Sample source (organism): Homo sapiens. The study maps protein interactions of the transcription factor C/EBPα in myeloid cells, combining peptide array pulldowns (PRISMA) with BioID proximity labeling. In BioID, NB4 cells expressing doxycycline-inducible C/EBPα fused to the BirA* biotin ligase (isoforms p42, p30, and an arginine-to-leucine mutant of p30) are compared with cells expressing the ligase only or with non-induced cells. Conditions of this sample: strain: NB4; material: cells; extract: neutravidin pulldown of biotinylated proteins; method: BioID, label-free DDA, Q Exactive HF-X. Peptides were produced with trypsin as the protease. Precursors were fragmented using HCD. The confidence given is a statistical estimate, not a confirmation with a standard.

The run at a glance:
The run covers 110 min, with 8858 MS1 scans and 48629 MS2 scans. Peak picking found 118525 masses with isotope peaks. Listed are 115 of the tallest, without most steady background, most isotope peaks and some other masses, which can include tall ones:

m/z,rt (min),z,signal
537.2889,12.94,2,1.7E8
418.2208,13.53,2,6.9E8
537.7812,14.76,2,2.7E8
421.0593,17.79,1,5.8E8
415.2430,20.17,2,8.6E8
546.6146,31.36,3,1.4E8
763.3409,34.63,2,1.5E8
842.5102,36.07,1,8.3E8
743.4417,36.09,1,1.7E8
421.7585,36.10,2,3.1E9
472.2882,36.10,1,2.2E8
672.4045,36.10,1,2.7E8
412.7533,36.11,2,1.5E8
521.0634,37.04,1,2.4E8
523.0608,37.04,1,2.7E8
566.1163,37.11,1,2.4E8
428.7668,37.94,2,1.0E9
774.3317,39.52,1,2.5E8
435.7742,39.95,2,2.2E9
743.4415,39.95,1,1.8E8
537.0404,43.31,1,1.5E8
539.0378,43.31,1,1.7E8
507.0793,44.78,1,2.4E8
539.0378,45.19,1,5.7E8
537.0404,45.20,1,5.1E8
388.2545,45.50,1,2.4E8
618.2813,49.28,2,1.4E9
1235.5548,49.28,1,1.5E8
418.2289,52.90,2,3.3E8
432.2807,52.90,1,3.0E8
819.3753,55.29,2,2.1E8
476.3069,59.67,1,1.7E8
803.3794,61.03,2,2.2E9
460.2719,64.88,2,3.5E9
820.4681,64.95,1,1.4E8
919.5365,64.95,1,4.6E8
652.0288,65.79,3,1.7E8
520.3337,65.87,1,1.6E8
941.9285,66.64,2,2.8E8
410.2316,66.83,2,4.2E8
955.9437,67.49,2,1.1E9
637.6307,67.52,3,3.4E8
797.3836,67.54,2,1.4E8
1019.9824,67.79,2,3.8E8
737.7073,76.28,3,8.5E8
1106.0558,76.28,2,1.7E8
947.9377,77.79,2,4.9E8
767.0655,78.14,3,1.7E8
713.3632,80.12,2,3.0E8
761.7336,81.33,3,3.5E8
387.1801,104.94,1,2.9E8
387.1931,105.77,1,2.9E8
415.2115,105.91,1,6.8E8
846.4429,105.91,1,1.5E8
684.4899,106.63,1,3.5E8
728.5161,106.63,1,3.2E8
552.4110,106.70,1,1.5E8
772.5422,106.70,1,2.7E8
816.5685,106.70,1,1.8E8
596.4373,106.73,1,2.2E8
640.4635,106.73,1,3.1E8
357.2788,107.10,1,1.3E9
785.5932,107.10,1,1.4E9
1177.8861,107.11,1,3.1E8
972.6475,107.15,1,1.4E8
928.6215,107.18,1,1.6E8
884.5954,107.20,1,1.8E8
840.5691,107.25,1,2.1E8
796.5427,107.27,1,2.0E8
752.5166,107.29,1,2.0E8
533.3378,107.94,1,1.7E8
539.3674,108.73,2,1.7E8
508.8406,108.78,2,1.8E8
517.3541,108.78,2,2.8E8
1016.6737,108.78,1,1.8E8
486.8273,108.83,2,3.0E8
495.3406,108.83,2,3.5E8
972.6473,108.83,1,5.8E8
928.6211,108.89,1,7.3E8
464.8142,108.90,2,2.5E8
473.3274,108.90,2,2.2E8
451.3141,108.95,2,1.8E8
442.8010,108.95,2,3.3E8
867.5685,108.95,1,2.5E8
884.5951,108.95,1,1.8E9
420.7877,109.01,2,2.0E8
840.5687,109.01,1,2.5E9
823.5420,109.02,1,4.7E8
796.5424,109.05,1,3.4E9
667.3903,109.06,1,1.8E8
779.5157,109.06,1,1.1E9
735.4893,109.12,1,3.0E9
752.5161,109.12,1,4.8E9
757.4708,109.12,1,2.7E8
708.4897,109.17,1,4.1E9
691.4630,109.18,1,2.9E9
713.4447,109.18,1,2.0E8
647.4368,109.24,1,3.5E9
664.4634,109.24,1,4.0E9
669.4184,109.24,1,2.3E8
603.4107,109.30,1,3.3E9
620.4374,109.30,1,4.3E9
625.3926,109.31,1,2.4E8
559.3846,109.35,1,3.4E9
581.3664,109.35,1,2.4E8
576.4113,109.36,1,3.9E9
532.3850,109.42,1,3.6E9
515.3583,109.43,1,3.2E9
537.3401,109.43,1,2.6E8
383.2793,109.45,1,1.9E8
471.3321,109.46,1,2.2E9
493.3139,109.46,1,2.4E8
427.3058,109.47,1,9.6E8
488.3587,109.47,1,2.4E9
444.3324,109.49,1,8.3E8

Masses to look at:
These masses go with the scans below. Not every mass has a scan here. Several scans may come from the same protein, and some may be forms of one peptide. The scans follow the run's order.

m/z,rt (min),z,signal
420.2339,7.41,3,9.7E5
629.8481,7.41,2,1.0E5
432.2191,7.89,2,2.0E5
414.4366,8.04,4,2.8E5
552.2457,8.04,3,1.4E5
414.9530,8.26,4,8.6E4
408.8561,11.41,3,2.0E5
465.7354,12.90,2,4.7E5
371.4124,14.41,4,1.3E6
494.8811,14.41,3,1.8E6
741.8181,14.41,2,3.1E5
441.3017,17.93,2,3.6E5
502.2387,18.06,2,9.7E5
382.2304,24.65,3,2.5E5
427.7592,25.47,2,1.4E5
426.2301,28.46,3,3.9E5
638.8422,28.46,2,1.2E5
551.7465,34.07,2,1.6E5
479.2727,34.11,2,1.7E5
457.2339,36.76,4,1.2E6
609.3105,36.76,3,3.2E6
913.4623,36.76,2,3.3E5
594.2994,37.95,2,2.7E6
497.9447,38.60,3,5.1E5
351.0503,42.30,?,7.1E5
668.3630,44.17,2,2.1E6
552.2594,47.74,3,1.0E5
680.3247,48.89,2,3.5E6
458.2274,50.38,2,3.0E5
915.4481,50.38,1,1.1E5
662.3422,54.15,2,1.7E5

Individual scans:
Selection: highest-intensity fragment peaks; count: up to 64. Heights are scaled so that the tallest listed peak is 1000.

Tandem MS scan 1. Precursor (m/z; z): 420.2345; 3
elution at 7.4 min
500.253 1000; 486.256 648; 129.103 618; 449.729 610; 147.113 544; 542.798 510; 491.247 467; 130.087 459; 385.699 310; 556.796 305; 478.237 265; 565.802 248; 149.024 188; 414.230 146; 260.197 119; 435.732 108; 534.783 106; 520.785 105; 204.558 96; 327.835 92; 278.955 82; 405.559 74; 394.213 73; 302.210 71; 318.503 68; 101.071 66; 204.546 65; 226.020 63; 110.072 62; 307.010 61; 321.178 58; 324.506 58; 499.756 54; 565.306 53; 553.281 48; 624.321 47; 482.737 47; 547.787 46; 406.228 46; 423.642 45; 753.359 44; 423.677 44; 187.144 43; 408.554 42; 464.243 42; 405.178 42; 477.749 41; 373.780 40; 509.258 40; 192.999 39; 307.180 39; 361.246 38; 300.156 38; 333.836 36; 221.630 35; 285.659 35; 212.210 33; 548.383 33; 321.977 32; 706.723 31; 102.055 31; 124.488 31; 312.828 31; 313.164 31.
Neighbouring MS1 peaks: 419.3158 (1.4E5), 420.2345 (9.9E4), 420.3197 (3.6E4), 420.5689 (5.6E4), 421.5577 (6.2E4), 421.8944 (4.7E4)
Peak assignments:
| m/z | ion |
|---|---|
| 147.11 | y1 +K |
| 260.20 | y2 +L |
| 361.25 | y3 +T |
| 221.63 | b3++ +RRE |
| 285.66 | b4++ +Q |
| 321.18 | b5++ +A |
| 385.70 | b6++ +E |
| 449.73 | b7++ +Q |
| 500.25 | b8++ +T |
| 556.80 | b9++ +L |
| 129.10 | y1-H2O |
| 130.09 | y1-NH3 |
| 553.28 | b4-NH3 |
| 624.32 | b5-NH3 |
| 753.36 | b6-NH3 |
| 491.25 | b8-H2O++ |
| 547.79 | b9-H2O++ |
| 414.23 | parent-H2O+++ |
| 101.07 | Imm-Q |
| 102.06 | Imm-E |
What it could be:
- RREQAEQTLK, near certain, 99%
Protein: Dachshund homolog 1 (DACH1, Q9UI36)

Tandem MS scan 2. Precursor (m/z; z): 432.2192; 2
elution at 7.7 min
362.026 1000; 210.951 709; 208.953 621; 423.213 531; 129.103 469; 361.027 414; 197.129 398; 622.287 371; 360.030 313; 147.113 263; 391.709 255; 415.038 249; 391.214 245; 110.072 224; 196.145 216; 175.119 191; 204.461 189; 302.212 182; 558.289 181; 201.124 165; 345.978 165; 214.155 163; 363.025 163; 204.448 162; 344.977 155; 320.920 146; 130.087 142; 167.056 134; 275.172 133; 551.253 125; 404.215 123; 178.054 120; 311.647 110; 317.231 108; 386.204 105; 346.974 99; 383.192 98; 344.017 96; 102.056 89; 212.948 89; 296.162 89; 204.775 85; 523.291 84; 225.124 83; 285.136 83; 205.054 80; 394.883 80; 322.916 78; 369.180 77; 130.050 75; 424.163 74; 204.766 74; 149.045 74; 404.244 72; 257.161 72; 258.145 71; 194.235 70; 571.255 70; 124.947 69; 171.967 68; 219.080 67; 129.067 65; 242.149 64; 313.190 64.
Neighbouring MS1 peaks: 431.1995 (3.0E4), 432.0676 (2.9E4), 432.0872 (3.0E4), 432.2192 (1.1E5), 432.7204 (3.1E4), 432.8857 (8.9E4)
Peak assignments:
| m/z | ion |
|---|---|
| 147.11 | y1 +K |
| 275.17 | y2 +Q |
| 404.22 | y3 +E |
| 551.25 | y4 +M[Oxidation] |
| 622.29 | y5 +A |
| 311.65 | y5++ |
| 242.15 | b2 +QL |
| 313.19 | b3 +A |
| 129.10 | y1-H2O |
| 130.09 | y1-NH3 |
| 257.16 | y2-H2O |
| 258.15 | y2-NH3 |
| 386.20 | y3-H2O |
| 558.29 | y5-CH4SO |
| 225.12 | b2-NH3 |
| 296.16 | b3-NH3 |
| 571.26 | b5-H2O |
| 214.16 | a2 |
| 423.21 | parent-H2O++ |
| 102.06 | Imm-E |
What it could be:
- QLAM[Oxidation]EQK, near certain, 99%
Protein: Dachshund homolog 1 (DACH1, Q9UI36)

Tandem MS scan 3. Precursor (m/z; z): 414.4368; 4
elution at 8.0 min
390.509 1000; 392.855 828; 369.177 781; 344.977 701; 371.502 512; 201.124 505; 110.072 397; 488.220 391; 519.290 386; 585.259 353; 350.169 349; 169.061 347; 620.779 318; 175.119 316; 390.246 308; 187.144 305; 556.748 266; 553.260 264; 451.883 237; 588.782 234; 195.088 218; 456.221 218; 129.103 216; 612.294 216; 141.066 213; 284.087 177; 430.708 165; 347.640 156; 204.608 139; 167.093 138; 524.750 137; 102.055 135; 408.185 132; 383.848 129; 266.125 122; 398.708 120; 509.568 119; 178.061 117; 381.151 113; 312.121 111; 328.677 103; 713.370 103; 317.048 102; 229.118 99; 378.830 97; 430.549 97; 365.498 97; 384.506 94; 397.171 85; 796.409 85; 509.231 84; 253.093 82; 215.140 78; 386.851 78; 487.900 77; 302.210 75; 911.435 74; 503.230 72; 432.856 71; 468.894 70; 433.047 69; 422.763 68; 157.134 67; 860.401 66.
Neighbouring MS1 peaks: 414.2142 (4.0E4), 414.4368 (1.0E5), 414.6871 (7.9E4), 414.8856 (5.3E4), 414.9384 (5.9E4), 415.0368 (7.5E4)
Peak assignments:
| m/z | ion |
|---|---|
| 175.12 | y1 +R |
| 390.25 | y3 +SK |
| 519.29 | y4 +E |
| 328.68 | y5++ +H |
| 713.37 | y6 +G |
| 860.40 | y7 +M[Oxidation] |
| 430.71 | y7++ |
| 488.22 | y8++ +D |
| 556.75 | y9++ +H |
| 371.50 | y9+++ |
| 585.26 | y10++ +G |
| 390.51 | y10+++ |
| 620.78 | y11++ +A |
| 451.88 | y12+++ +L |
| 509.23 | y14+++ +GD |
| 796.41 | y7-CH4SO |
| 398.71 | y7-CH4SO++ |
| 911.44 | y8-CH4SO |
| 456.22 | y8-CH4SO++ |
| 524.75 | y9-CH4SO++ |
| 553.26 | y10-CH4SO++ |
| 588.78 | y11-CH4SO++ |
| 169.06 | b2-H2O |
| 284.09 | b3-H2O |
| 397.17 | b4-H2O |
| 102.06 | a1 |
| 167.09 | internal GH-CO |
| 195.09 | internal GH |
| 201.12 | internal DL-CO |
| 229.12 | internal DL |
| 253.09 | internal HD |
| 266.13 | internal AGH |
| 381.15 | internal AGHD |
| 110.07 | Imm-H |
| 509.57 | y14+++ isotope |
What it could be:
- EGDLAGHDM[Oxidation]GHESKR, near certain, 99%
Protein: Dachshund homolog 1 (DACH1, Q9UI36)

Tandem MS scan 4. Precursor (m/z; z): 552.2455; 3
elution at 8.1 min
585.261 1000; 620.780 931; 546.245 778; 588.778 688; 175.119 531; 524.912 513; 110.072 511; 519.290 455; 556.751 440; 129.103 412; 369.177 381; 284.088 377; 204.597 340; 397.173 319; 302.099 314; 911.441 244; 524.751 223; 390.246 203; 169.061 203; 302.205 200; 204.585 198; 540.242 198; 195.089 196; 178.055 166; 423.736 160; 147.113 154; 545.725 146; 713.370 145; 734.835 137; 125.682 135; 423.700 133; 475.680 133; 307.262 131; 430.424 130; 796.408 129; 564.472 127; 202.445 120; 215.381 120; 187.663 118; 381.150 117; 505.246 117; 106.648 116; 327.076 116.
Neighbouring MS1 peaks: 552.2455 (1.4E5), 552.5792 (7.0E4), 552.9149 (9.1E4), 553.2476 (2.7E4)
The same neutral mass as scan 3, in a different charge state and at about the same time. Shared peaks include scan 3's y1, y3, y4, y6, y9++, y10++ and y11++.
Peak assignments:
| m/z | ion |
|---|---|
| 175.12 | y1 +R |
| 390.25 | y3 +SK |
| 519.29 | y4 +E |
| 713.37 | y6 +GH |
| 556.75 | y9++ +HDM[Oxidation] |
| 585.26 | y10++ +G |
| 620.78 | y11++ +A |
| 734.84 | y13++ +DL |
| 302.10 | b3 +EGD |
| 796.41 | y7-CH4SO |
| 524.75 | y9-CH4SO++ |
| 588.78 | y11-CH4SO++ |
| 169.06 | b2-H2O |
| 284.09 | b3-H2O |
| 397.17 | b4-H2O |
| 546.25 | parent-H2O+++ |
| 195.09 | internal GH |
| 381.15 | internal AGHD |
| 110.07 | Imm-H |
What it could be:
- EGDLAGHDM[Oxidation]GHESKR, near certain, 99%
Protein: Dachshund homolog 1 (DACH1, Q9UI36)

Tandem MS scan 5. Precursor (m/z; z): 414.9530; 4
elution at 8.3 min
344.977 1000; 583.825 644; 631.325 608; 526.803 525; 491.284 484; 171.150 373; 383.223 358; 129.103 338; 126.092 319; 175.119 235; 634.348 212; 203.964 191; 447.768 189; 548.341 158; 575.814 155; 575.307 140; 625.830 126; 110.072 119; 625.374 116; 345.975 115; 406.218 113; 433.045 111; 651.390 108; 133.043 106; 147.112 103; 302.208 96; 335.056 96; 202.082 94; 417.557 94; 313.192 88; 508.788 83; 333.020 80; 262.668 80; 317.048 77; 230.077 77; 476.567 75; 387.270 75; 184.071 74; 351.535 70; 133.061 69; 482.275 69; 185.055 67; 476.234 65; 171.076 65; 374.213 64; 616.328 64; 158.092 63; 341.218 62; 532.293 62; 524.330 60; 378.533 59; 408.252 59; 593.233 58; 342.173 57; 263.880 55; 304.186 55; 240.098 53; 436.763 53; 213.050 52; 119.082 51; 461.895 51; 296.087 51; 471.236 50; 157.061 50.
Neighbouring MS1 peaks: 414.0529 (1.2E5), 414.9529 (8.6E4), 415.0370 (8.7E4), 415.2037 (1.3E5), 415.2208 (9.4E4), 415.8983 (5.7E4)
Peak assignments:
| m/z | ion |
|---|---|
| 147.11 | y1 +K |
| 341.22 | y3 +PP |
| 651.39 | y6 +PGR |
| 447.77 | y8++ +SR |
| 491.28 | y9++ +S |
| 526.80 | y10++ +A |
| 351.54 | y10+++ |
| 583.83 | y11++ +N |
| 634.35 | y12++ +T |
| 230.08 | b2 +ND |
| 129.10 | y1-H2O |
| 482.28 | y9-H2O++ |
| 575.31 | y11-NH3++ |
| 625.83 | y12-NH3++ |
| 213.05 | b2-NH3 |
| 202.08 | a2 |
| 133.04 | Imm-C(cam) |
| 575.81 | y11-NH3++ isotope |
What it could be:
- NDC[Carbamidomethyl]TNASSRPGRPPK, near certain, 99%
Protein: Dachshund homolog 1 (DACH1, Q9UI36)

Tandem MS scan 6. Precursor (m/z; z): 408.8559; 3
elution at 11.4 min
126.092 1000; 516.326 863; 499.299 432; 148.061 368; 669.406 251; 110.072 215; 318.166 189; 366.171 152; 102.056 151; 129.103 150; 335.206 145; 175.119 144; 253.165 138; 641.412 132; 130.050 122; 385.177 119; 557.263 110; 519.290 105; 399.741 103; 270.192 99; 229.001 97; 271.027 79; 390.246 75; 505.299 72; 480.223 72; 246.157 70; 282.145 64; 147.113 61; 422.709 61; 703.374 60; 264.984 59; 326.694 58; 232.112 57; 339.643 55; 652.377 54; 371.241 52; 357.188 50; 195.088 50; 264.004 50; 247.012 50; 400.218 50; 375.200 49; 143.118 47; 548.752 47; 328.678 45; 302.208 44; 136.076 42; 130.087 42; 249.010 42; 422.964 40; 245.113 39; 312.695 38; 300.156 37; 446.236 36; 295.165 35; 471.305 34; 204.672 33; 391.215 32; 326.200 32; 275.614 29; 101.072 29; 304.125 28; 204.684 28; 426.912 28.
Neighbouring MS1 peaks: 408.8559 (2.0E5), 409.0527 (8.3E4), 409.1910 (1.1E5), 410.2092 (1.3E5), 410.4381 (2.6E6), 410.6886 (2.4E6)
Compared with scan 4, the neutral mass is about 430.17 Da lighter. Recurring here: scan 4's y1, y3 and y4.
Peak assignments:
| m/z | ion |
|---|---|
| 175.12 | y1 +R |
| 390.25 | y3 +SK |
| 519.29 | y4 +E |
| 328.68 | y5++ +H |
| 357.19 | y6++ +G |
| 422.71 | y7++ +M |
| 480.22 | y8++ +D |
| 548.75 | y9++ +H |
| 366.17 | y9+++ |
| 385.18 | y10+++ +G |
| 101.07 | a2 |
| 102.06 | Imm-E |
| 110.07 | Imm-H |
What it could be:
- AGHDMGHESKR, very likely, 90%
Protein: Dachshund homolog 1 (DACH1, Q9UI36)

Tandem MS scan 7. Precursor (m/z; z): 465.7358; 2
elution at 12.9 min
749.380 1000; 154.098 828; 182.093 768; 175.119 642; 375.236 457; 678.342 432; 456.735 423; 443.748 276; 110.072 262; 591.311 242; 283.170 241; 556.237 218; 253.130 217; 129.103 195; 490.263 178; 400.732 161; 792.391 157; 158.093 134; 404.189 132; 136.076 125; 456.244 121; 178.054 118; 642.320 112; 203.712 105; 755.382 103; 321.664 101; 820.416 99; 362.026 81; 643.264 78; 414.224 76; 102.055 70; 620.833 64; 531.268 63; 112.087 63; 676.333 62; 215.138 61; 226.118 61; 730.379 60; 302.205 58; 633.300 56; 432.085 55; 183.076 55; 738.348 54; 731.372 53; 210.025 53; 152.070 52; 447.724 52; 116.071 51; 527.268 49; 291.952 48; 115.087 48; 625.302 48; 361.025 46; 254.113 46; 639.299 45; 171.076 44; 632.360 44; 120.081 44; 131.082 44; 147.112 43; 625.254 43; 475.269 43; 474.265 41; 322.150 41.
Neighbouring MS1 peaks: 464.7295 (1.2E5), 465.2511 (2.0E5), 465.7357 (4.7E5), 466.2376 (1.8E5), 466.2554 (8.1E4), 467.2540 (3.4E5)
Peak assignments: -
What it could be: none found

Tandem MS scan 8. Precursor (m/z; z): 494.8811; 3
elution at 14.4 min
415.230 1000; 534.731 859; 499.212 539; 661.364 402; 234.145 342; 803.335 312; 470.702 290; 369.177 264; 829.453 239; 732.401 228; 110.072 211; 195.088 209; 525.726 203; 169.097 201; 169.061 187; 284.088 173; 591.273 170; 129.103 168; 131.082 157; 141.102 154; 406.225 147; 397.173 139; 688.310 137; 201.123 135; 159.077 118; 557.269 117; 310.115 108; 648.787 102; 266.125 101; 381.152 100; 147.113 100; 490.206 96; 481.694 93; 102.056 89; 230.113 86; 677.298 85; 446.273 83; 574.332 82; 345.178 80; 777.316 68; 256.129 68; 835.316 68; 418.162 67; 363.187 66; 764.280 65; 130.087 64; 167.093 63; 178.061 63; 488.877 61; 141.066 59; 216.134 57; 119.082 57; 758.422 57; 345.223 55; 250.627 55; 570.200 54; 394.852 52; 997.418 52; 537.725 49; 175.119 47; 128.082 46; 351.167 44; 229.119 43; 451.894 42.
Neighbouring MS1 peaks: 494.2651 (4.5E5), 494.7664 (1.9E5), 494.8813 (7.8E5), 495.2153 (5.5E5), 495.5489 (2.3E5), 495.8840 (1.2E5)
Against scan 4, the neutral mass is about 172.09 Da lighter. Moved by the same mass, divided by the ion's charge: scan 4's y9++ to 470.70 (y8++ here), y10++ to 499.21 (y9++ here), y11++ to 534.73 (y10++ here), y13++ to 648.79 (y12++ here).
Peak assignments:
| m/z | ion |
|---|---|
| 147.11 | y1 +K |
| 234.15 | y2 +S |
| 363.19 | y3 +E |
| 250.63 | y4++ +H |
| 557.27 | y5 +G |
| 688.31 | y6 +M |
| 803.34 | y7 +D |
| 470.70 | y8++ +H |
| 997.42 | y9 +G |
| 499.21 | y9++ |
| 534.73 | y10++ +A |
| 591.27 | y11++ +L |
| 648.79 | y12++ +D |
| 677.30 | y13++ +G |
| 129.10 | y1-H2O |
| 130.09 | y1-NH3 |
| 216.13 | y2-H2O |
| 345.18 | y3-H2O |
| 490.21 | y9-H2O++ |
| 525.73 | y10-H2O++ |
| 169.06 | b2-H2O |
| 284.09 | b3-H2O |
| 397.17 | b4-H2O |
| 777.32 | b8-H2O |
| 102.06 | a1 |
| 159.08 | a2 |
| 488.88 | parent-H2O+++ |
| 167.09 | internal GH-CO |
| 195.09 | internal GH |
| 201.12 | internal DL-CO |
| 229.12 | internal DL |
| 266.13 | internal AGH |
| 310.12 | internal GHD |
| 381.15 | internal AGHD |
| 110.07 | Imm-H |
What it could be:
- EGDLAGHDMGHESK, near certain, 99%
Protein: Dachshund homolog 1 (DACH1, Q9UI36)

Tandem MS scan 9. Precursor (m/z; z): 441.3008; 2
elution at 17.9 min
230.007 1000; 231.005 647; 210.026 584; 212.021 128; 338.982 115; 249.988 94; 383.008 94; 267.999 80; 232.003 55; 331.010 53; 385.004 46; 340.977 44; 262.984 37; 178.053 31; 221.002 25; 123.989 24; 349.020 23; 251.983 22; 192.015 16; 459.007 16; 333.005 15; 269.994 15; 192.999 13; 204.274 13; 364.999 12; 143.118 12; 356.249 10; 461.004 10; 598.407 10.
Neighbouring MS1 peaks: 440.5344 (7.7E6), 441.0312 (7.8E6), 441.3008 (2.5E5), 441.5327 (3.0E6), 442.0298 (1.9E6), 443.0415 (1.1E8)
Peak assignments:
| m/z | ion |
|---|---|
| 598.41 | y5 |
| 356.25 | y6++ +I |
| 143.12 | a2 |
What it could be:
- AVIVKPVR, very likely, 90%
Protein: Transcription factor AP-4 (TFAP4, Q01664)

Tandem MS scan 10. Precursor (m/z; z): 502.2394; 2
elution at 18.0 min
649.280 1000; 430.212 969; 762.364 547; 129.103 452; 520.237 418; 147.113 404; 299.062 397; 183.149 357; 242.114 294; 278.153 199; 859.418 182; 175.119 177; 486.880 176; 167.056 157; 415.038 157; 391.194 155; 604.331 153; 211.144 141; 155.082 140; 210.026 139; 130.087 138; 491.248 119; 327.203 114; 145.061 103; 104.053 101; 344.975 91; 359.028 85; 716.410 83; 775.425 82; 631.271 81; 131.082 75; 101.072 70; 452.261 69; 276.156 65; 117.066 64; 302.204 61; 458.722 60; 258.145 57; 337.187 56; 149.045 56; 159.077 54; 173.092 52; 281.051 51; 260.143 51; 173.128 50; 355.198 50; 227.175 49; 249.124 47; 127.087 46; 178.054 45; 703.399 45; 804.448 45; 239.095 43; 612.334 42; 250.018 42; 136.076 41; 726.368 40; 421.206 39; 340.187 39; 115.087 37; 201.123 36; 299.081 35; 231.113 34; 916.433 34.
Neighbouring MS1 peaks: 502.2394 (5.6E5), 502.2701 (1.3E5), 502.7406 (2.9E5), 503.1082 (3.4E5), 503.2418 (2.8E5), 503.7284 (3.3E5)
Peak assignments:
| m/z | ion |
|---|---|
| 175.12 | y1 +R |
| 391.19 | y3 +SE |
| 520.24 | y4 +E |
| 649.28 | y5 +E |
| 762.36 | y6 +L |
| 859.42 | y7 +P |
| 430.21 | y7++ |
| 916.43 | y8 +G |
| 458.72 | y8++ |
| 145.06 | b2 +SG |
| 242.11 | b3 +P |
| 355.20 | b4 +L |
| 631.27 | y5-H2O |
| 421.21 | y7-H2O++ |
| 337.19 | b4-H2O |
| 117.07 | a2 |
| 327.20 | a4 |
| 127.09 | internal GP-CO |
| 155.08 | internal GP |
| 183.15 | internal PL-CO |
| 211.14 | internal PL |
| 340.19 | internal PLE |
What it could be:
- SGPLEESER, near certain, 99%
Protein: Coiled-coil domain-containing protein 9 (CCDC9, Q9Y3X0)

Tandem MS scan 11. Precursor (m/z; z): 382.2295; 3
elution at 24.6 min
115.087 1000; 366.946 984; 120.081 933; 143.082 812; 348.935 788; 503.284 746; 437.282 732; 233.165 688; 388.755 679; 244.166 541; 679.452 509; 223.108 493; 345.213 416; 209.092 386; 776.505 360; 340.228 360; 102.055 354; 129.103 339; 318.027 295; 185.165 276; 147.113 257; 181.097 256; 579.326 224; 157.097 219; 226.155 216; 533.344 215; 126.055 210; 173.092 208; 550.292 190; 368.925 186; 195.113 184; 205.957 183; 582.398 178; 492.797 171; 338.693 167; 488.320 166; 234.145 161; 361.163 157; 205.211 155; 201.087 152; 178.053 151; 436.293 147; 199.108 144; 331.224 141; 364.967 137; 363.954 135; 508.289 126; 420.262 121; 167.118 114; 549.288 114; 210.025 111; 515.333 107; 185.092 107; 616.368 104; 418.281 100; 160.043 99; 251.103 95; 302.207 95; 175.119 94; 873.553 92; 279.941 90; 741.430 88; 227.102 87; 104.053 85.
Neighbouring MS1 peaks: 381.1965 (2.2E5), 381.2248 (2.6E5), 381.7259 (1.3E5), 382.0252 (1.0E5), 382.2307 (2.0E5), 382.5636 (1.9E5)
Peak assignments:
| m/z | ion |
|---|---|
| 147.11 | y1 +K |
| 244.17 | y2 +P |
| 582.40 | y5 +PKI |
| 679.45 | y6 +P |
| 340.23 | y6++ |
| 776.51 | y7 +P |
| 388.76 | y7++ |
| 873.55 | y8 +P |
| 437.28 | y8++ |
| 143.08 | b2 +AA |
| 129.10 | y1-H2O |
| 226.16 | y2-H2O |
| 492.80 | y9-H2O++ |
| 115.09 | a2 |
| 420.26 | internal PPPK |
| 436.29 | internal PPKI |
| 533.34 | internal PPPKI |
| 102.06 | Imm-E |
What it could be:
- AAEPPPPKIPK, near certain, 99%
Protein: Cyclin-K (CCNK, O75909)

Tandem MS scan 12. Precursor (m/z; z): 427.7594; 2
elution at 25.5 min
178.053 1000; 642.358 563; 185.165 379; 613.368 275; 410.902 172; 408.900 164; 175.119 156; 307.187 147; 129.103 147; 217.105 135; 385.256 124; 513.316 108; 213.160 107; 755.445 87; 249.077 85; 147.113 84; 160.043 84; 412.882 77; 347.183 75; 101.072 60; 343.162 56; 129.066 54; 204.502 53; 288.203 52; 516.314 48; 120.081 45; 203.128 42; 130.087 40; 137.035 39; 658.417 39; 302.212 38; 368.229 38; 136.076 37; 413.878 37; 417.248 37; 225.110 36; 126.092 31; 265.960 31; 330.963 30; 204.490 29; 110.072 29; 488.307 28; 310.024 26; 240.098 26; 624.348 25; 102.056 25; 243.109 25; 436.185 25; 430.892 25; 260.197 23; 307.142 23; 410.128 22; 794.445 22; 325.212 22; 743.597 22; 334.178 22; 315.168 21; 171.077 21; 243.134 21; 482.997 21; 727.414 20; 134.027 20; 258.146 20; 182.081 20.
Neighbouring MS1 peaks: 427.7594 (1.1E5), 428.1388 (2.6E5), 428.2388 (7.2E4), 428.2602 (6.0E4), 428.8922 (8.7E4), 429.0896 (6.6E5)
Peak assignments:
| m/z | ion |
|---|---|
| 175.12 | y1 +R |
| 288.20 | y2 +I |
| 385.26 | y3 +P |
| 513.32 | y4 +Q |
| 642.36 | y5 +E |
| 755.45 | y6 +I |
| 213.16 | b2 +VI |
| 368.23 | y3-NH3 |
| 624.35 | y5-H2O |
| 185.17 | a2 |
| 101.07 | Imm-Q |
| 102.06 | Imm-E |
What it could be:
- VIEQPIR, near certain, 99%
Protein: Symplekin (SYMPK, Q92797)

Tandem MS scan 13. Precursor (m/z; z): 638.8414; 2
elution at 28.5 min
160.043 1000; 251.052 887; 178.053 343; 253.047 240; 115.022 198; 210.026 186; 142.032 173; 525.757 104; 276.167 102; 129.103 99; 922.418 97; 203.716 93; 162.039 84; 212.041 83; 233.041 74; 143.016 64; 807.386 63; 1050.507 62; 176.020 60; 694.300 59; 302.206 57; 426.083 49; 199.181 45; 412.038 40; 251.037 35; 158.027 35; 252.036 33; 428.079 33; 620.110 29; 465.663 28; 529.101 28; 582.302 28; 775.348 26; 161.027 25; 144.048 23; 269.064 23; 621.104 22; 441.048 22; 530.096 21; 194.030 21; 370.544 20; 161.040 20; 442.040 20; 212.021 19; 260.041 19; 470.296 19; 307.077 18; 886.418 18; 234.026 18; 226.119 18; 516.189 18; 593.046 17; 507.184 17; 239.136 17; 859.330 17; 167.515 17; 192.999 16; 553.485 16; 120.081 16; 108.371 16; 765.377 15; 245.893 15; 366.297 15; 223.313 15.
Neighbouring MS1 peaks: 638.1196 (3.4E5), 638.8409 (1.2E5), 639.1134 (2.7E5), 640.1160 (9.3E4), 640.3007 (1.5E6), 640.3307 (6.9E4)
Peak assignments:
| m/z | ion |
|---|---|
| 276.17 | y2 +TR |
| 694.30 | y6 |
| 807.39 | y7 +L |
| 922.42 | y8 +D |
| 1050.51 | y9 +K |
| 525.76 | y9++ |
| 582.30 | y10++ +L |
| 470.30 | b4 |
| 199.18 | a2 |
What it could be:
- ILKDLSSEDTR, very likely, 90%
Protein: Cyclic AMP-dependent transcription factor ATF-1 (ATF1, P18846)

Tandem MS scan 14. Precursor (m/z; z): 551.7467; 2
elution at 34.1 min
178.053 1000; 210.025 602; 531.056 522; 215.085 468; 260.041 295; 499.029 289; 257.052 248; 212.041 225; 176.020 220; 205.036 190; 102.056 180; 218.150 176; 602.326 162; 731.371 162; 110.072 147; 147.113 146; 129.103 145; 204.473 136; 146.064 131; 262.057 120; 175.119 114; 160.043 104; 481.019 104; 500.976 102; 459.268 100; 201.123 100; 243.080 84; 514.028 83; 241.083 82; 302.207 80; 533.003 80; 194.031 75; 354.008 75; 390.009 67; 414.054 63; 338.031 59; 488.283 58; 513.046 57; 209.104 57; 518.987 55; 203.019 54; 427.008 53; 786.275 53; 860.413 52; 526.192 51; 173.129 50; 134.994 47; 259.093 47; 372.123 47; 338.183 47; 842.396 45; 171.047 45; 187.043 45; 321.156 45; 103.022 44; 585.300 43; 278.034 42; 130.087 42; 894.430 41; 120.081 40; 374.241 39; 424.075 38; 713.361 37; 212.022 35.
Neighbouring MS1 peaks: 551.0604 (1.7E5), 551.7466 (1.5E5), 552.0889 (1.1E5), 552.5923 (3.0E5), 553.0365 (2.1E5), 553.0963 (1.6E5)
Peak assignments:
| m/z | ion |
|---|---|
| 147.11 | y1 +K |
| 218.15 | y2 +A |
| 374.24 | y4 +GV |
| 488.28 | y5 +N |
| 602.33 | y6 +N |
| 731.37 | y7 +E |
| 860.41 | y8 +E |
| 243.08 | b2 +C[Pyro-carbamidomethyl]V |
| 372.12 | b3 +E |
| 786.28 | b7 |
| 129.10 | y1-H2O |
| 130.09 | y1-NH3 |
| 201.12 | y2-NH3 |
| 585.30 | y6-NH3 |
| 713.36 | y7-H2O |
| 842.40 | y8-H2O |
| 215.09 | a2 |
| 102.06 | Imm-E |
What it could be:
- C[Pyro-carbamidomethyl]VEENNGVAK, likely, 75%
Protein: Neutral amino acid transporter B(0) (SLC1A5, Q15758), if the peptide is right

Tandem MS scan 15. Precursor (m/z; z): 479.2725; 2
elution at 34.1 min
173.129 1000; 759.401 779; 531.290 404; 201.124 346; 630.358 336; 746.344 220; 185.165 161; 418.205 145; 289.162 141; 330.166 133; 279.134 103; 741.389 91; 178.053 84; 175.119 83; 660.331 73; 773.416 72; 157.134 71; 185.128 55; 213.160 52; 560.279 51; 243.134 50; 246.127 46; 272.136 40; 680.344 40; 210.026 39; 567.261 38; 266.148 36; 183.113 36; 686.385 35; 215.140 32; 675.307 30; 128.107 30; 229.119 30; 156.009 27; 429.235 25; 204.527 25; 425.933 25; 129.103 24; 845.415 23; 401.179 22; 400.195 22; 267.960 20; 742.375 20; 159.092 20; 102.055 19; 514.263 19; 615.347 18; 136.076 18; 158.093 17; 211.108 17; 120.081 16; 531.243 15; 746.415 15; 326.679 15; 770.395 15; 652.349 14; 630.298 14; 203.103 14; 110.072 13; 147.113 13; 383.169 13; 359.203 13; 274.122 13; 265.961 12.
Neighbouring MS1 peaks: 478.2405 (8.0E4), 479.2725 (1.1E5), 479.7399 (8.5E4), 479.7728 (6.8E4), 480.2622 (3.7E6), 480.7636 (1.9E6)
Peak assignments:
| m/z | ion |
|---|---|
| 175.12 | y1 +R |
| 359.20 | y3 +SP |
| 531.29 | y5 +TA |
| 266.15 | y5++ |
| 660.33 | y6 +E |
| 773.42 | y7 +L |
| 185.13 | b2 +AL |
| 158.09 | y1-NH3 |
| 514.26 | y5-NH3 |
| 157.13 | a2 |
| 102.06 | Imm-E |
What it could be:
- ALLETASPR, near certain, 99%
Protein: Centromere protein T (CENPT, Q96BT3)
Looks chimeric with: SIEVIENR [z=2] - b2 201.12, y2 289.16, b3 330.17, y3 418.21, b4 429.24, y5 630.36, y6 759.40

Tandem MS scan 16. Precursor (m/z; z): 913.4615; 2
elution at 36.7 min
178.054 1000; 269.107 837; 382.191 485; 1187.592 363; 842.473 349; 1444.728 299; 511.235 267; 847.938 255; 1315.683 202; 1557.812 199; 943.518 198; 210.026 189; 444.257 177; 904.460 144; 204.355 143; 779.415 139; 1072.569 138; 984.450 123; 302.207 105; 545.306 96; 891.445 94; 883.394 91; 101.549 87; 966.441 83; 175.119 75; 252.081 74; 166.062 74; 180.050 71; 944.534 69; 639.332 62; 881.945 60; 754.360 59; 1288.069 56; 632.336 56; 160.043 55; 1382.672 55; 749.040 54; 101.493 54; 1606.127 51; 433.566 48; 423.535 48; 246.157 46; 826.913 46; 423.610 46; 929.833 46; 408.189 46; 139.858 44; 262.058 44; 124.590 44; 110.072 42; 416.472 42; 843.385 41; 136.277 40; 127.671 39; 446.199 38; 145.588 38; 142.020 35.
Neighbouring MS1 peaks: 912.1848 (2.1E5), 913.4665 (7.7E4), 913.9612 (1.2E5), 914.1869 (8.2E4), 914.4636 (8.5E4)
Peak assignments:
| m/z | ion |
|---|---|
| 175.12 | y1 +R |
| 246.16 | y2 +A |
| 444.26 | y4 +PT |
| 545.31 | y5 +T |
| 632.34 | y6 +S |
| 842.47 | y8 +PL |
| 943.52 | y9 +T |
| 1072.57 | y10 +E |
| 1187.59 | y11 +D |
| 1315.68 | y12 +K |
| 1444.73 | y13 +E |
| 1557.81 | y14 +I |
| 779.42 | y14++ |
| 847.94 | y15++ +H |
| 269.11 | b2 +MH |
| 382.19 | b3 +I |
| 511.24 | b4 +E |
| 639.33 | b5 +K |
| 754.36 | b6 +D |
| 883.39 | b7 +E |
| 984.45 | b8 +T |
| 1382.67 | b12 |
| 966.44 | b8-H2O |
| 904.46 | parent-H2O++ |
| 110.07 | Imm-H |
What it could be:
- MHIEKDETPLSTPTAR, near certain, 99%
Protein: Dachshund homolog 1 (DACH1, Q9UI36)

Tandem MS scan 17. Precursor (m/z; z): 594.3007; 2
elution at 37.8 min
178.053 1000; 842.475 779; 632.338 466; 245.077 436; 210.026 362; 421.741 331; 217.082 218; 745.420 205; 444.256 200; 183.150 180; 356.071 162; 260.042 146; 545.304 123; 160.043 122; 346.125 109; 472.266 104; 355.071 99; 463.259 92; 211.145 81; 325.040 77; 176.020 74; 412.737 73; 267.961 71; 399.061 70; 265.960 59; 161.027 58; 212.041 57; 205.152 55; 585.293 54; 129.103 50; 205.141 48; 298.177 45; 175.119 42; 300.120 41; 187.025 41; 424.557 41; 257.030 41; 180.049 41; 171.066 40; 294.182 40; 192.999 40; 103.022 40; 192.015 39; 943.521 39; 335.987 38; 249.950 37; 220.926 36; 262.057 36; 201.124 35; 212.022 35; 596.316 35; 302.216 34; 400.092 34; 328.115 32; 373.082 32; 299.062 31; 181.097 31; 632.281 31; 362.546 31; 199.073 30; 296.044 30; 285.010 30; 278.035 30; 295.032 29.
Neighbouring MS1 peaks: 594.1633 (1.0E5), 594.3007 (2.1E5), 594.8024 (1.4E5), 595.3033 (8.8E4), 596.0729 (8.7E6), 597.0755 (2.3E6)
Relative to scan 16, this peptide measures about 638.32 Da lighter. Recurring here: that scan's y1, y4, y5, y6, y8 and y9. Shifted by that mass: scan 16's b7 to 245.08 (b2 here), b8 to 346.13 (b3 here).
Peak assignments:
| m/z | ion |
|---|---|
| 175.12 | y1 +R |
| 444.26 | y4 +PTA |
| 545.30 | y5 +T |
| 632.34 | y6 +S |
| 745.42 | y7 +L |
| 842.48 | y8 +P |
| 421.74 | y8++ |
| 943.52 | y9 +T |
| 472.27 | y9++ |
| 245.08 | b2 +DE |
| 346.13 | b3 +T |
| 412.74 | y8-H2O++ |
| 463.26 | y9-H2O++ |
| 328.12 | b3-H2O |
| 217.08 | a2 |
| 585.29 | parent-H2O++ |
| 183.15 | internal PL-CO |
| 201.12 | internal LS |
| 211.15 | internal PL |
| 298.18 | internal PLS |
What it could be:
- DETPLSTPTAR, near certain, 99%
Protein: Dachshund homolog 1 (DACH1, Q9UI36)

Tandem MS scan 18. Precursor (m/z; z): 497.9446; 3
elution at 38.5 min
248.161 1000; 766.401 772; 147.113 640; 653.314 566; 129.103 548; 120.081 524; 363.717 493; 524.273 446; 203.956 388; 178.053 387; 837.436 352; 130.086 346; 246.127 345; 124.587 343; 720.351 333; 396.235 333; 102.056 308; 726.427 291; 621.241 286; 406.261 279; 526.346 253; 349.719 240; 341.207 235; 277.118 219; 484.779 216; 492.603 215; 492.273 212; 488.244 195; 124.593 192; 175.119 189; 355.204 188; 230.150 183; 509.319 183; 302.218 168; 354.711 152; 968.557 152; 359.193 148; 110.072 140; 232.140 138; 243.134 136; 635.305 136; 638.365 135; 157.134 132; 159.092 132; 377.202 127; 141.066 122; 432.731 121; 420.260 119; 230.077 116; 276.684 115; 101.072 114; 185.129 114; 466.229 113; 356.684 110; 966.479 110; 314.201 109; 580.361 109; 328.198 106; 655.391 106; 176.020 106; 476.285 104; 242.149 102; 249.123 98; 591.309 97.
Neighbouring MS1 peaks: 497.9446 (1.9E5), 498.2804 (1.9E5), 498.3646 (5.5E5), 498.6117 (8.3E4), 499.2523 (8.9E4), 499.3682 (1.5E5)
Peak assignments:
| m/z | ion |
|---|---|
| 147.11 | y1 +K |
| 248.16 | y2 +T |
| 377.20 | y3 +E |
| 524.27 | y4 +F |
| 653.31 | y5 +E |
| 766.40 | y6 +L |
| 837.44 | y7 +A |
| 966.48 | y8 +E |
| 526.35 | b4 |
| 655.39 | b5 +E |
| 328.20 | b5++ |
| 726.43 | b6 +A |
| 363.72 | b6++ |
| 420.26 | b7++ +L |
| 968.56 | b8 +E |
| 484.78 | b8++ |
| 129.10 | y1-H2O |
| 130.09 | y1-NH3 |
| 230.15 | y2-H2O |
| 359.19 | y3-H2O |
| 635.31 | y5-H2O |
| 509.32 | b4-NH3 |
| 638.37 | b5-NH3 |
| 354.71 | b6-H2O++ |
| 355.20 | b6-NH3++ |
| 492.27 | parent-NH3+++ |
| 157.13 | internal AL-CO |
| 185.13 | internal AL |
| 242.15 | internal LQ |
| 243.13 | internal LE |
| 249.12 | internal EF-CO |
| 277.12 | internal EF |
| 101.07 | Imm-Q |
| 102.06 | Imm-E |
| 120.08 | Imm-F |
| 492.60 | parent-NH3+++ isotope |
What it could be:
- RKLQEALEFETK, near certain, 99%
Protein: Dachshund homolog 1 (DACH1, Q9UI36)

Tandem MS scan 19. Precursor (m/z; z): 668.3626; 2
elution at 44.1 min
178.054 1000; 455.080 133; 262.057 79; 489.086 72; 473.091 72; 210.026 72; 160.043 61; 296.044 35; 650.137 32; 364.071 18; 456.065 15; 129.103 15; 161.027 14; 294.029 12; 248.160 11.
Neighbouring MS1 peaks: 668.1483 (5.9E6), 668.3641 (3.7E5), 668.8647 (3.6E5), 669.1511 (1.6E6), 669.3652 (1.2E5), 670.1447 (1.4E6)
Peak assignments:
| m/z | ion |
|---|---|
| 248.16 | y2 +TK |
| 129.10 | y1-H2O |
What it could be:
- KLQEALEFETK, toss-up, 60%
Protein: Dachshund homolog 1 (DACH1, Q9UI36), if the peptide is right

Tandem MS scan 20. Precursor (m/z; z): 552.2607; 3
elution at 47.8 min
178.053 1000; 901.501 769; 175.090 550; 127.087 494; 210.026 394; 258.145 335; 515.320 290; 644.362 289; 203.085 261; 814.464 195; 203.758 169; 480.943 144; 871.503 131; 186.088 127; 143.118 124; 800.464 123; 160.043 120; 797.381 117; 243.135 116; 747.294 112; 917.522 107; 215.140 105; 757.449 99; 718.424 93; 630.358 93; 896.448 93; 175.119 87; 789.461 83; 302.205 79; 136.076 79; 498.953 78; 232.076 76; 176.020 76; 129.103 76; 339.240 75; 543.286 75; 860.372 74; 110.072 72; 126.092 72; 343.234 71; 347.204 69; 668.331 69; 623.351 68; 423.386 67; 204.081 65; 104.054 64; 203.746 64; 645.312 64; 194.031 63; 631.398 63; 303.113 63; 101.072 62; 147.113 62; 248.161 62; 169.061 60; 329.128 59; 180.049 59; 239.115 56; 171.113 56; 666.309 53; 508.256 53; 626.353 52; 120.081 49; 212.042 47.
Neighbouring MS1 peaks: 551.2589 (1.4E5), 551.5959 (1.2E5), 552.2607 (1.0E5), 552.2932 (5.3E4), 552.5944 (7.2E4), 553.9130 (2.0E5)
Peak assignments: -
What it could be: unidentified

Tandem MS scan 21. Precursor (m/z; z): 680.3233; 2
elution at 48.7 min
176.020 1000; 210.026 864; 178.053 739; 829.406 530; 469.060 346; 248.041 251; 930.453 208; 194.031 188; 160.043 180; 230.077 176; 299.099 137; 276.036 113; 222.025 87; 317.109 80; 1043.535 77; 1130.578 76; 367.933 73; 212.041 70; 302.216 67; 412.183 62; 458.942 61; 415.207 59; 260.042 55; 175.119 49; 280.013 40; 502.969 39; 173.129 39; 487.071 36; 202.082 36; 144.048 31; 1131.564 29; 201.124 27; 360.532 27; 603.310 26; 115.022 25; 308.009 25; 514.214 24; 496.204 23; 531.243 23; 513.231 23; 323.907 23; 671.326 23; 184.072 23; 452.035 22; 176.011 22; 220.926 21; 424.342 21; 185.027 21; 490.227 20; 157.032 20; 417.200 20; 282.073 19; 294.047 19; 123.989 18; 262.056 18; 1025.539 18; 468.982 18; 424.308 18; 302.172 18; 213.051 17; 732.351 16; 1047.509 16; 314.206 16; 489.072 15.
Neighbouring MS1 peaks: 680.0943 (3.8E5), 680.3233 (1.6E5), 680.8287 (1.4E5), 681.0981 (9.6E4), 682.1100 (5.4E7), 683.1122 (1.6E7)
Peak assignments:
| m/z | ion |
|---|---|
| 175.12 | y1 +R |
| 490.23 | y4 +EAD |
| 603.31 | y5 +I |
| 732.35 | y6 +E |
| 829.41 | y7 +P |
| 415.21 | y7++ |
| 930.45 | y8 +T |
| 1043.54 | y9 +L |
| 1130.58 | y10 +S |
| 230.08 | b2 +ND |
| 317.11 | b3 +S |
| 531.24 | b5 +LT |
| 213.05 | b2-NH3 |
| 299.10 | b3-H2O |
| 412.18 | b4-H2O |
| 513.23 | b5-H2O |
| 514.21 | b5-NH3 |
| 202.08 | a2 |
| 302.17 | internal SLT |
| 417.20 | internal DSLT |
What it could be:
- NDSLTPEIEADR, near certain, 99%
Protein: Dachshund homolog 1 (DACH1, Q9UI36)

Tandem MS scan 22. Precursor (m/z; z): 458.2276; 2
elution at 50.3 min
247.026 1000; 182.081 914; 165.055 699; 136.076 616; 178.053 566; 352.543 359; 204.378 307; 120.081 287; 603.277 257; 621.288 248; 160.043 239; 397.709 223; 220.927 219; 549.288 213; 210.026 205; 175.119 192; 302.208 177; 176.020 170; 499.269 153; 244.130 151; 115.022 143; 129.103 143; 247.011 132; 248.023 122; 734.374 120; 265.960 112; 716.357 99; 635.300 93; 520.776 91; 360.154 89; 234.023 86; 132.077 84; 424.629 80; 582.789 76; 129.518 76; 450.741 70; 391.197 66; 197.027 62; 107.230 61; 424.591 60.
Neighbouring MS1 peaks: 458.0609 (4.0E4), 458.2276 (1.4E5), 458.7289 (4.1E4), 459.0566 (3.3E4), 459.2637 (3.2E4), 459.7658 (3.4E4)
Peak assignments:
| m/z | ion |
|---|---|
| 182.08 | y1 +Y |
| 244.13 | b2 +KD |
| 391.20 | b3 +F |
| 621.29 | b5 +ET |
| 734.37 | b6 +L |
| 603.28 | b5-H2O |
| 716.36 | b6-H2O |
| 120.08 | Imm-F |
| 136.08 | Imm-Y |
What it could be:
- KDFETLY, very likely, 95%
Protein: Dachshund homolog 1 (DACH1, Q9UI36)

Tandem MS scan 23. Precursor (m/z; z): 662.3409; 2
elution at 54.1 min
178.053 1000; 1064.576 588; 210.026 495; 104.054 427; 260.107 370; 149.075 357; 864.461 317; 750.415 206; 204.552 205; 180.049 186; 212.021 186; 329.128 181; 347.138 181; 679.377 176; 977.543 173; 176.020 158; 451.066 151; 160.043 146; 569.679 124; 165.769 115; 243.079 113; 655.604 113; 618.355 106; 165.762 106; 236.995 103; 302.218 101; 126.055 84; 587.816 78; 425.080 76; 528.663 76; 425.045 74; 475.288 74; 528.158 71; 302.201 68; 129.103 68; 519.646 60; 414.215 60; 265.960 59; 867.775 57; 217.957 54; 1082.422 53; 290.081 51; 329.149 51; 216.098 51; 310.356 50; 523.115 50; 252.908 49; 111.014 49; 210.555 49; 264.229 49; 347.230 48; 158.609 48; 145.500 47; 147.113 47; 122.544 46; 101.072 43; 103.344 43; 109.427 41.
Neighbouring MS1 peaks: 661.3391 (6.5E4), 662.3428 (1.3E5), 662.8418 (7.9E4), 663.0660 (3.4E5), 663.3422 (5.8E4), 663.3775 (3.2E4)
Peak assignments:
| m/z | ion |
|---|---|
| 147.11 | y1 +K |
| 347.23 | y3 +SL |
| 475.29 | y4 +Q |
| 679.38 | y6 +GF |
| 750.42 | y7 +A |
| 864.46 | y8 +N |
| 977.54 | y9 +I |
| 1064.58 | y10 +S |
| 260.11 | b2 +MQ |
| 347.14 | b3 +S |
| 129.10 | y1-H2O |
| 587.82 | y11-H2O++ |
| 243.08 | b2-NH3 |
| 329.13 | b3-H2O |
| 101.07 | Imm-Q |
| 104.05 | Imm-M |
What it could be:
- MQSINAGFQSLK, near certain, 99%
Protein: Transcription factor AP-4 (TFAP4, Q01664)

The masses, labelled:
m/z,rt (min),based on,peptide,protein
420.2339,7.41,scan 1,RREQAEQTLK,DACH1
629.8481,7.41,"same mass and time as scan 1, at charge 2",RREQAEQTLK,DACH1
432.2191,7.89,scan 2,QLAM[Oxidation]EQK,DACH1
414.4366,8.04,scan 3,EGDLAGHDM[Oxidation]GHESKR,DACH1
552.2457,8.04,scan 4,EGDLAGHDM[Oxidation]GHESKR,DACH1
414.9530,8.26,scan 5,NDC[Carbamidomethyl]TNASSRPGRPPK,DACH1
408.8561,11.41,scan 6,AGHDMGHESKR,DACH1
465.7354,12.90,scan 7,unassigned,-
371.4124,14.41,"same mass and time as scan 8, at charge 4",EGDLAGHDMGHESK,DACH1
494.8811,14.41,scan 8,EGDLAGHDMGHESK,DACH1
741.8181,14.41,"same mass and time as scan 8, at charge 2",EGDLAGHDMGHESK,DACH1
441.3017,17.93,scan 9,AVIVKPVR,TFAP4
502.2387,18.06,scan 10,SGPLEESER,CCDC9
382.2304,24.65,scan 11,AAEPPPPKIPK,CCNK
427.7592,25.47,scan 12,VIEQPIR,SYMPK
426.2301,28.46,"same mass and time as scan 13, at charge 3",ILKDLSSEDTR,ATF1
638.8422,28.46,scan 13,ILKDLSSEDTR,ATF1
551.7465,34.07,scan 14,C[Pyro-carbamidomethyl]VEENNGVAK (uncertain),"SLC1A5, if the peptide is right"
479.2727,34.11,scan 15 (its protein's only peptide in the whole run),ALLETASPR,CENPT (rests on one peptide)
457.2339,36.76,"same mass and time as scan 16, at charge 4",MHIEKDETPLSTPTAR,DACH1
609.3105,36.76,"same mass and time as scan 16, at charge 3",MHIEKDETPLSTPTAR,DACH1
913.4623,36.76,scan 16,MHIEKDETPLSTPTAR,DACH1
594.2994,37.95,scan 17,DETPLSTPTAR,DACH1
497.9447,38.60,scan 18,RKLQEALEFETK,DACH1
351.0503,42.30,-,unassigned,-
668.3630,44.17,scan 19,KLQEALEFETK (uncertain),"DACH1, if the peptide is right"
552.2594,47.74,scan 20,unassigned,-
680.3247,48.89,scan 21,NDSLTPEIEADR,DACH1
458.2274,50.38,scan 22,KDFETLY,DACH1
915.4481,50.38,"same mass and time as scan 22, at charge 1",KDFETLY,DACH1
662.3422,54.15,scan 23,MQSINAGFQSLK,TFAP4

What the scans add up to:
- Scans 1, 2, 3, 4, 5, 6, 8, 16, 17, 18, 21 and 22: 11 peptides of Dachshund homolog 1 (DACH1, Q9UI36). These scans cover residues 270-291, 556-586, 667-673, 690-711 and 723-734 of its 758 residues. Scan 19 may belong here too.
- Scans 9 and 23: 2 peptides of Transcription factor AP-4 (TFAP4, Q01664). These scans cover residues 61-72 and 295-302 of its 338 residues.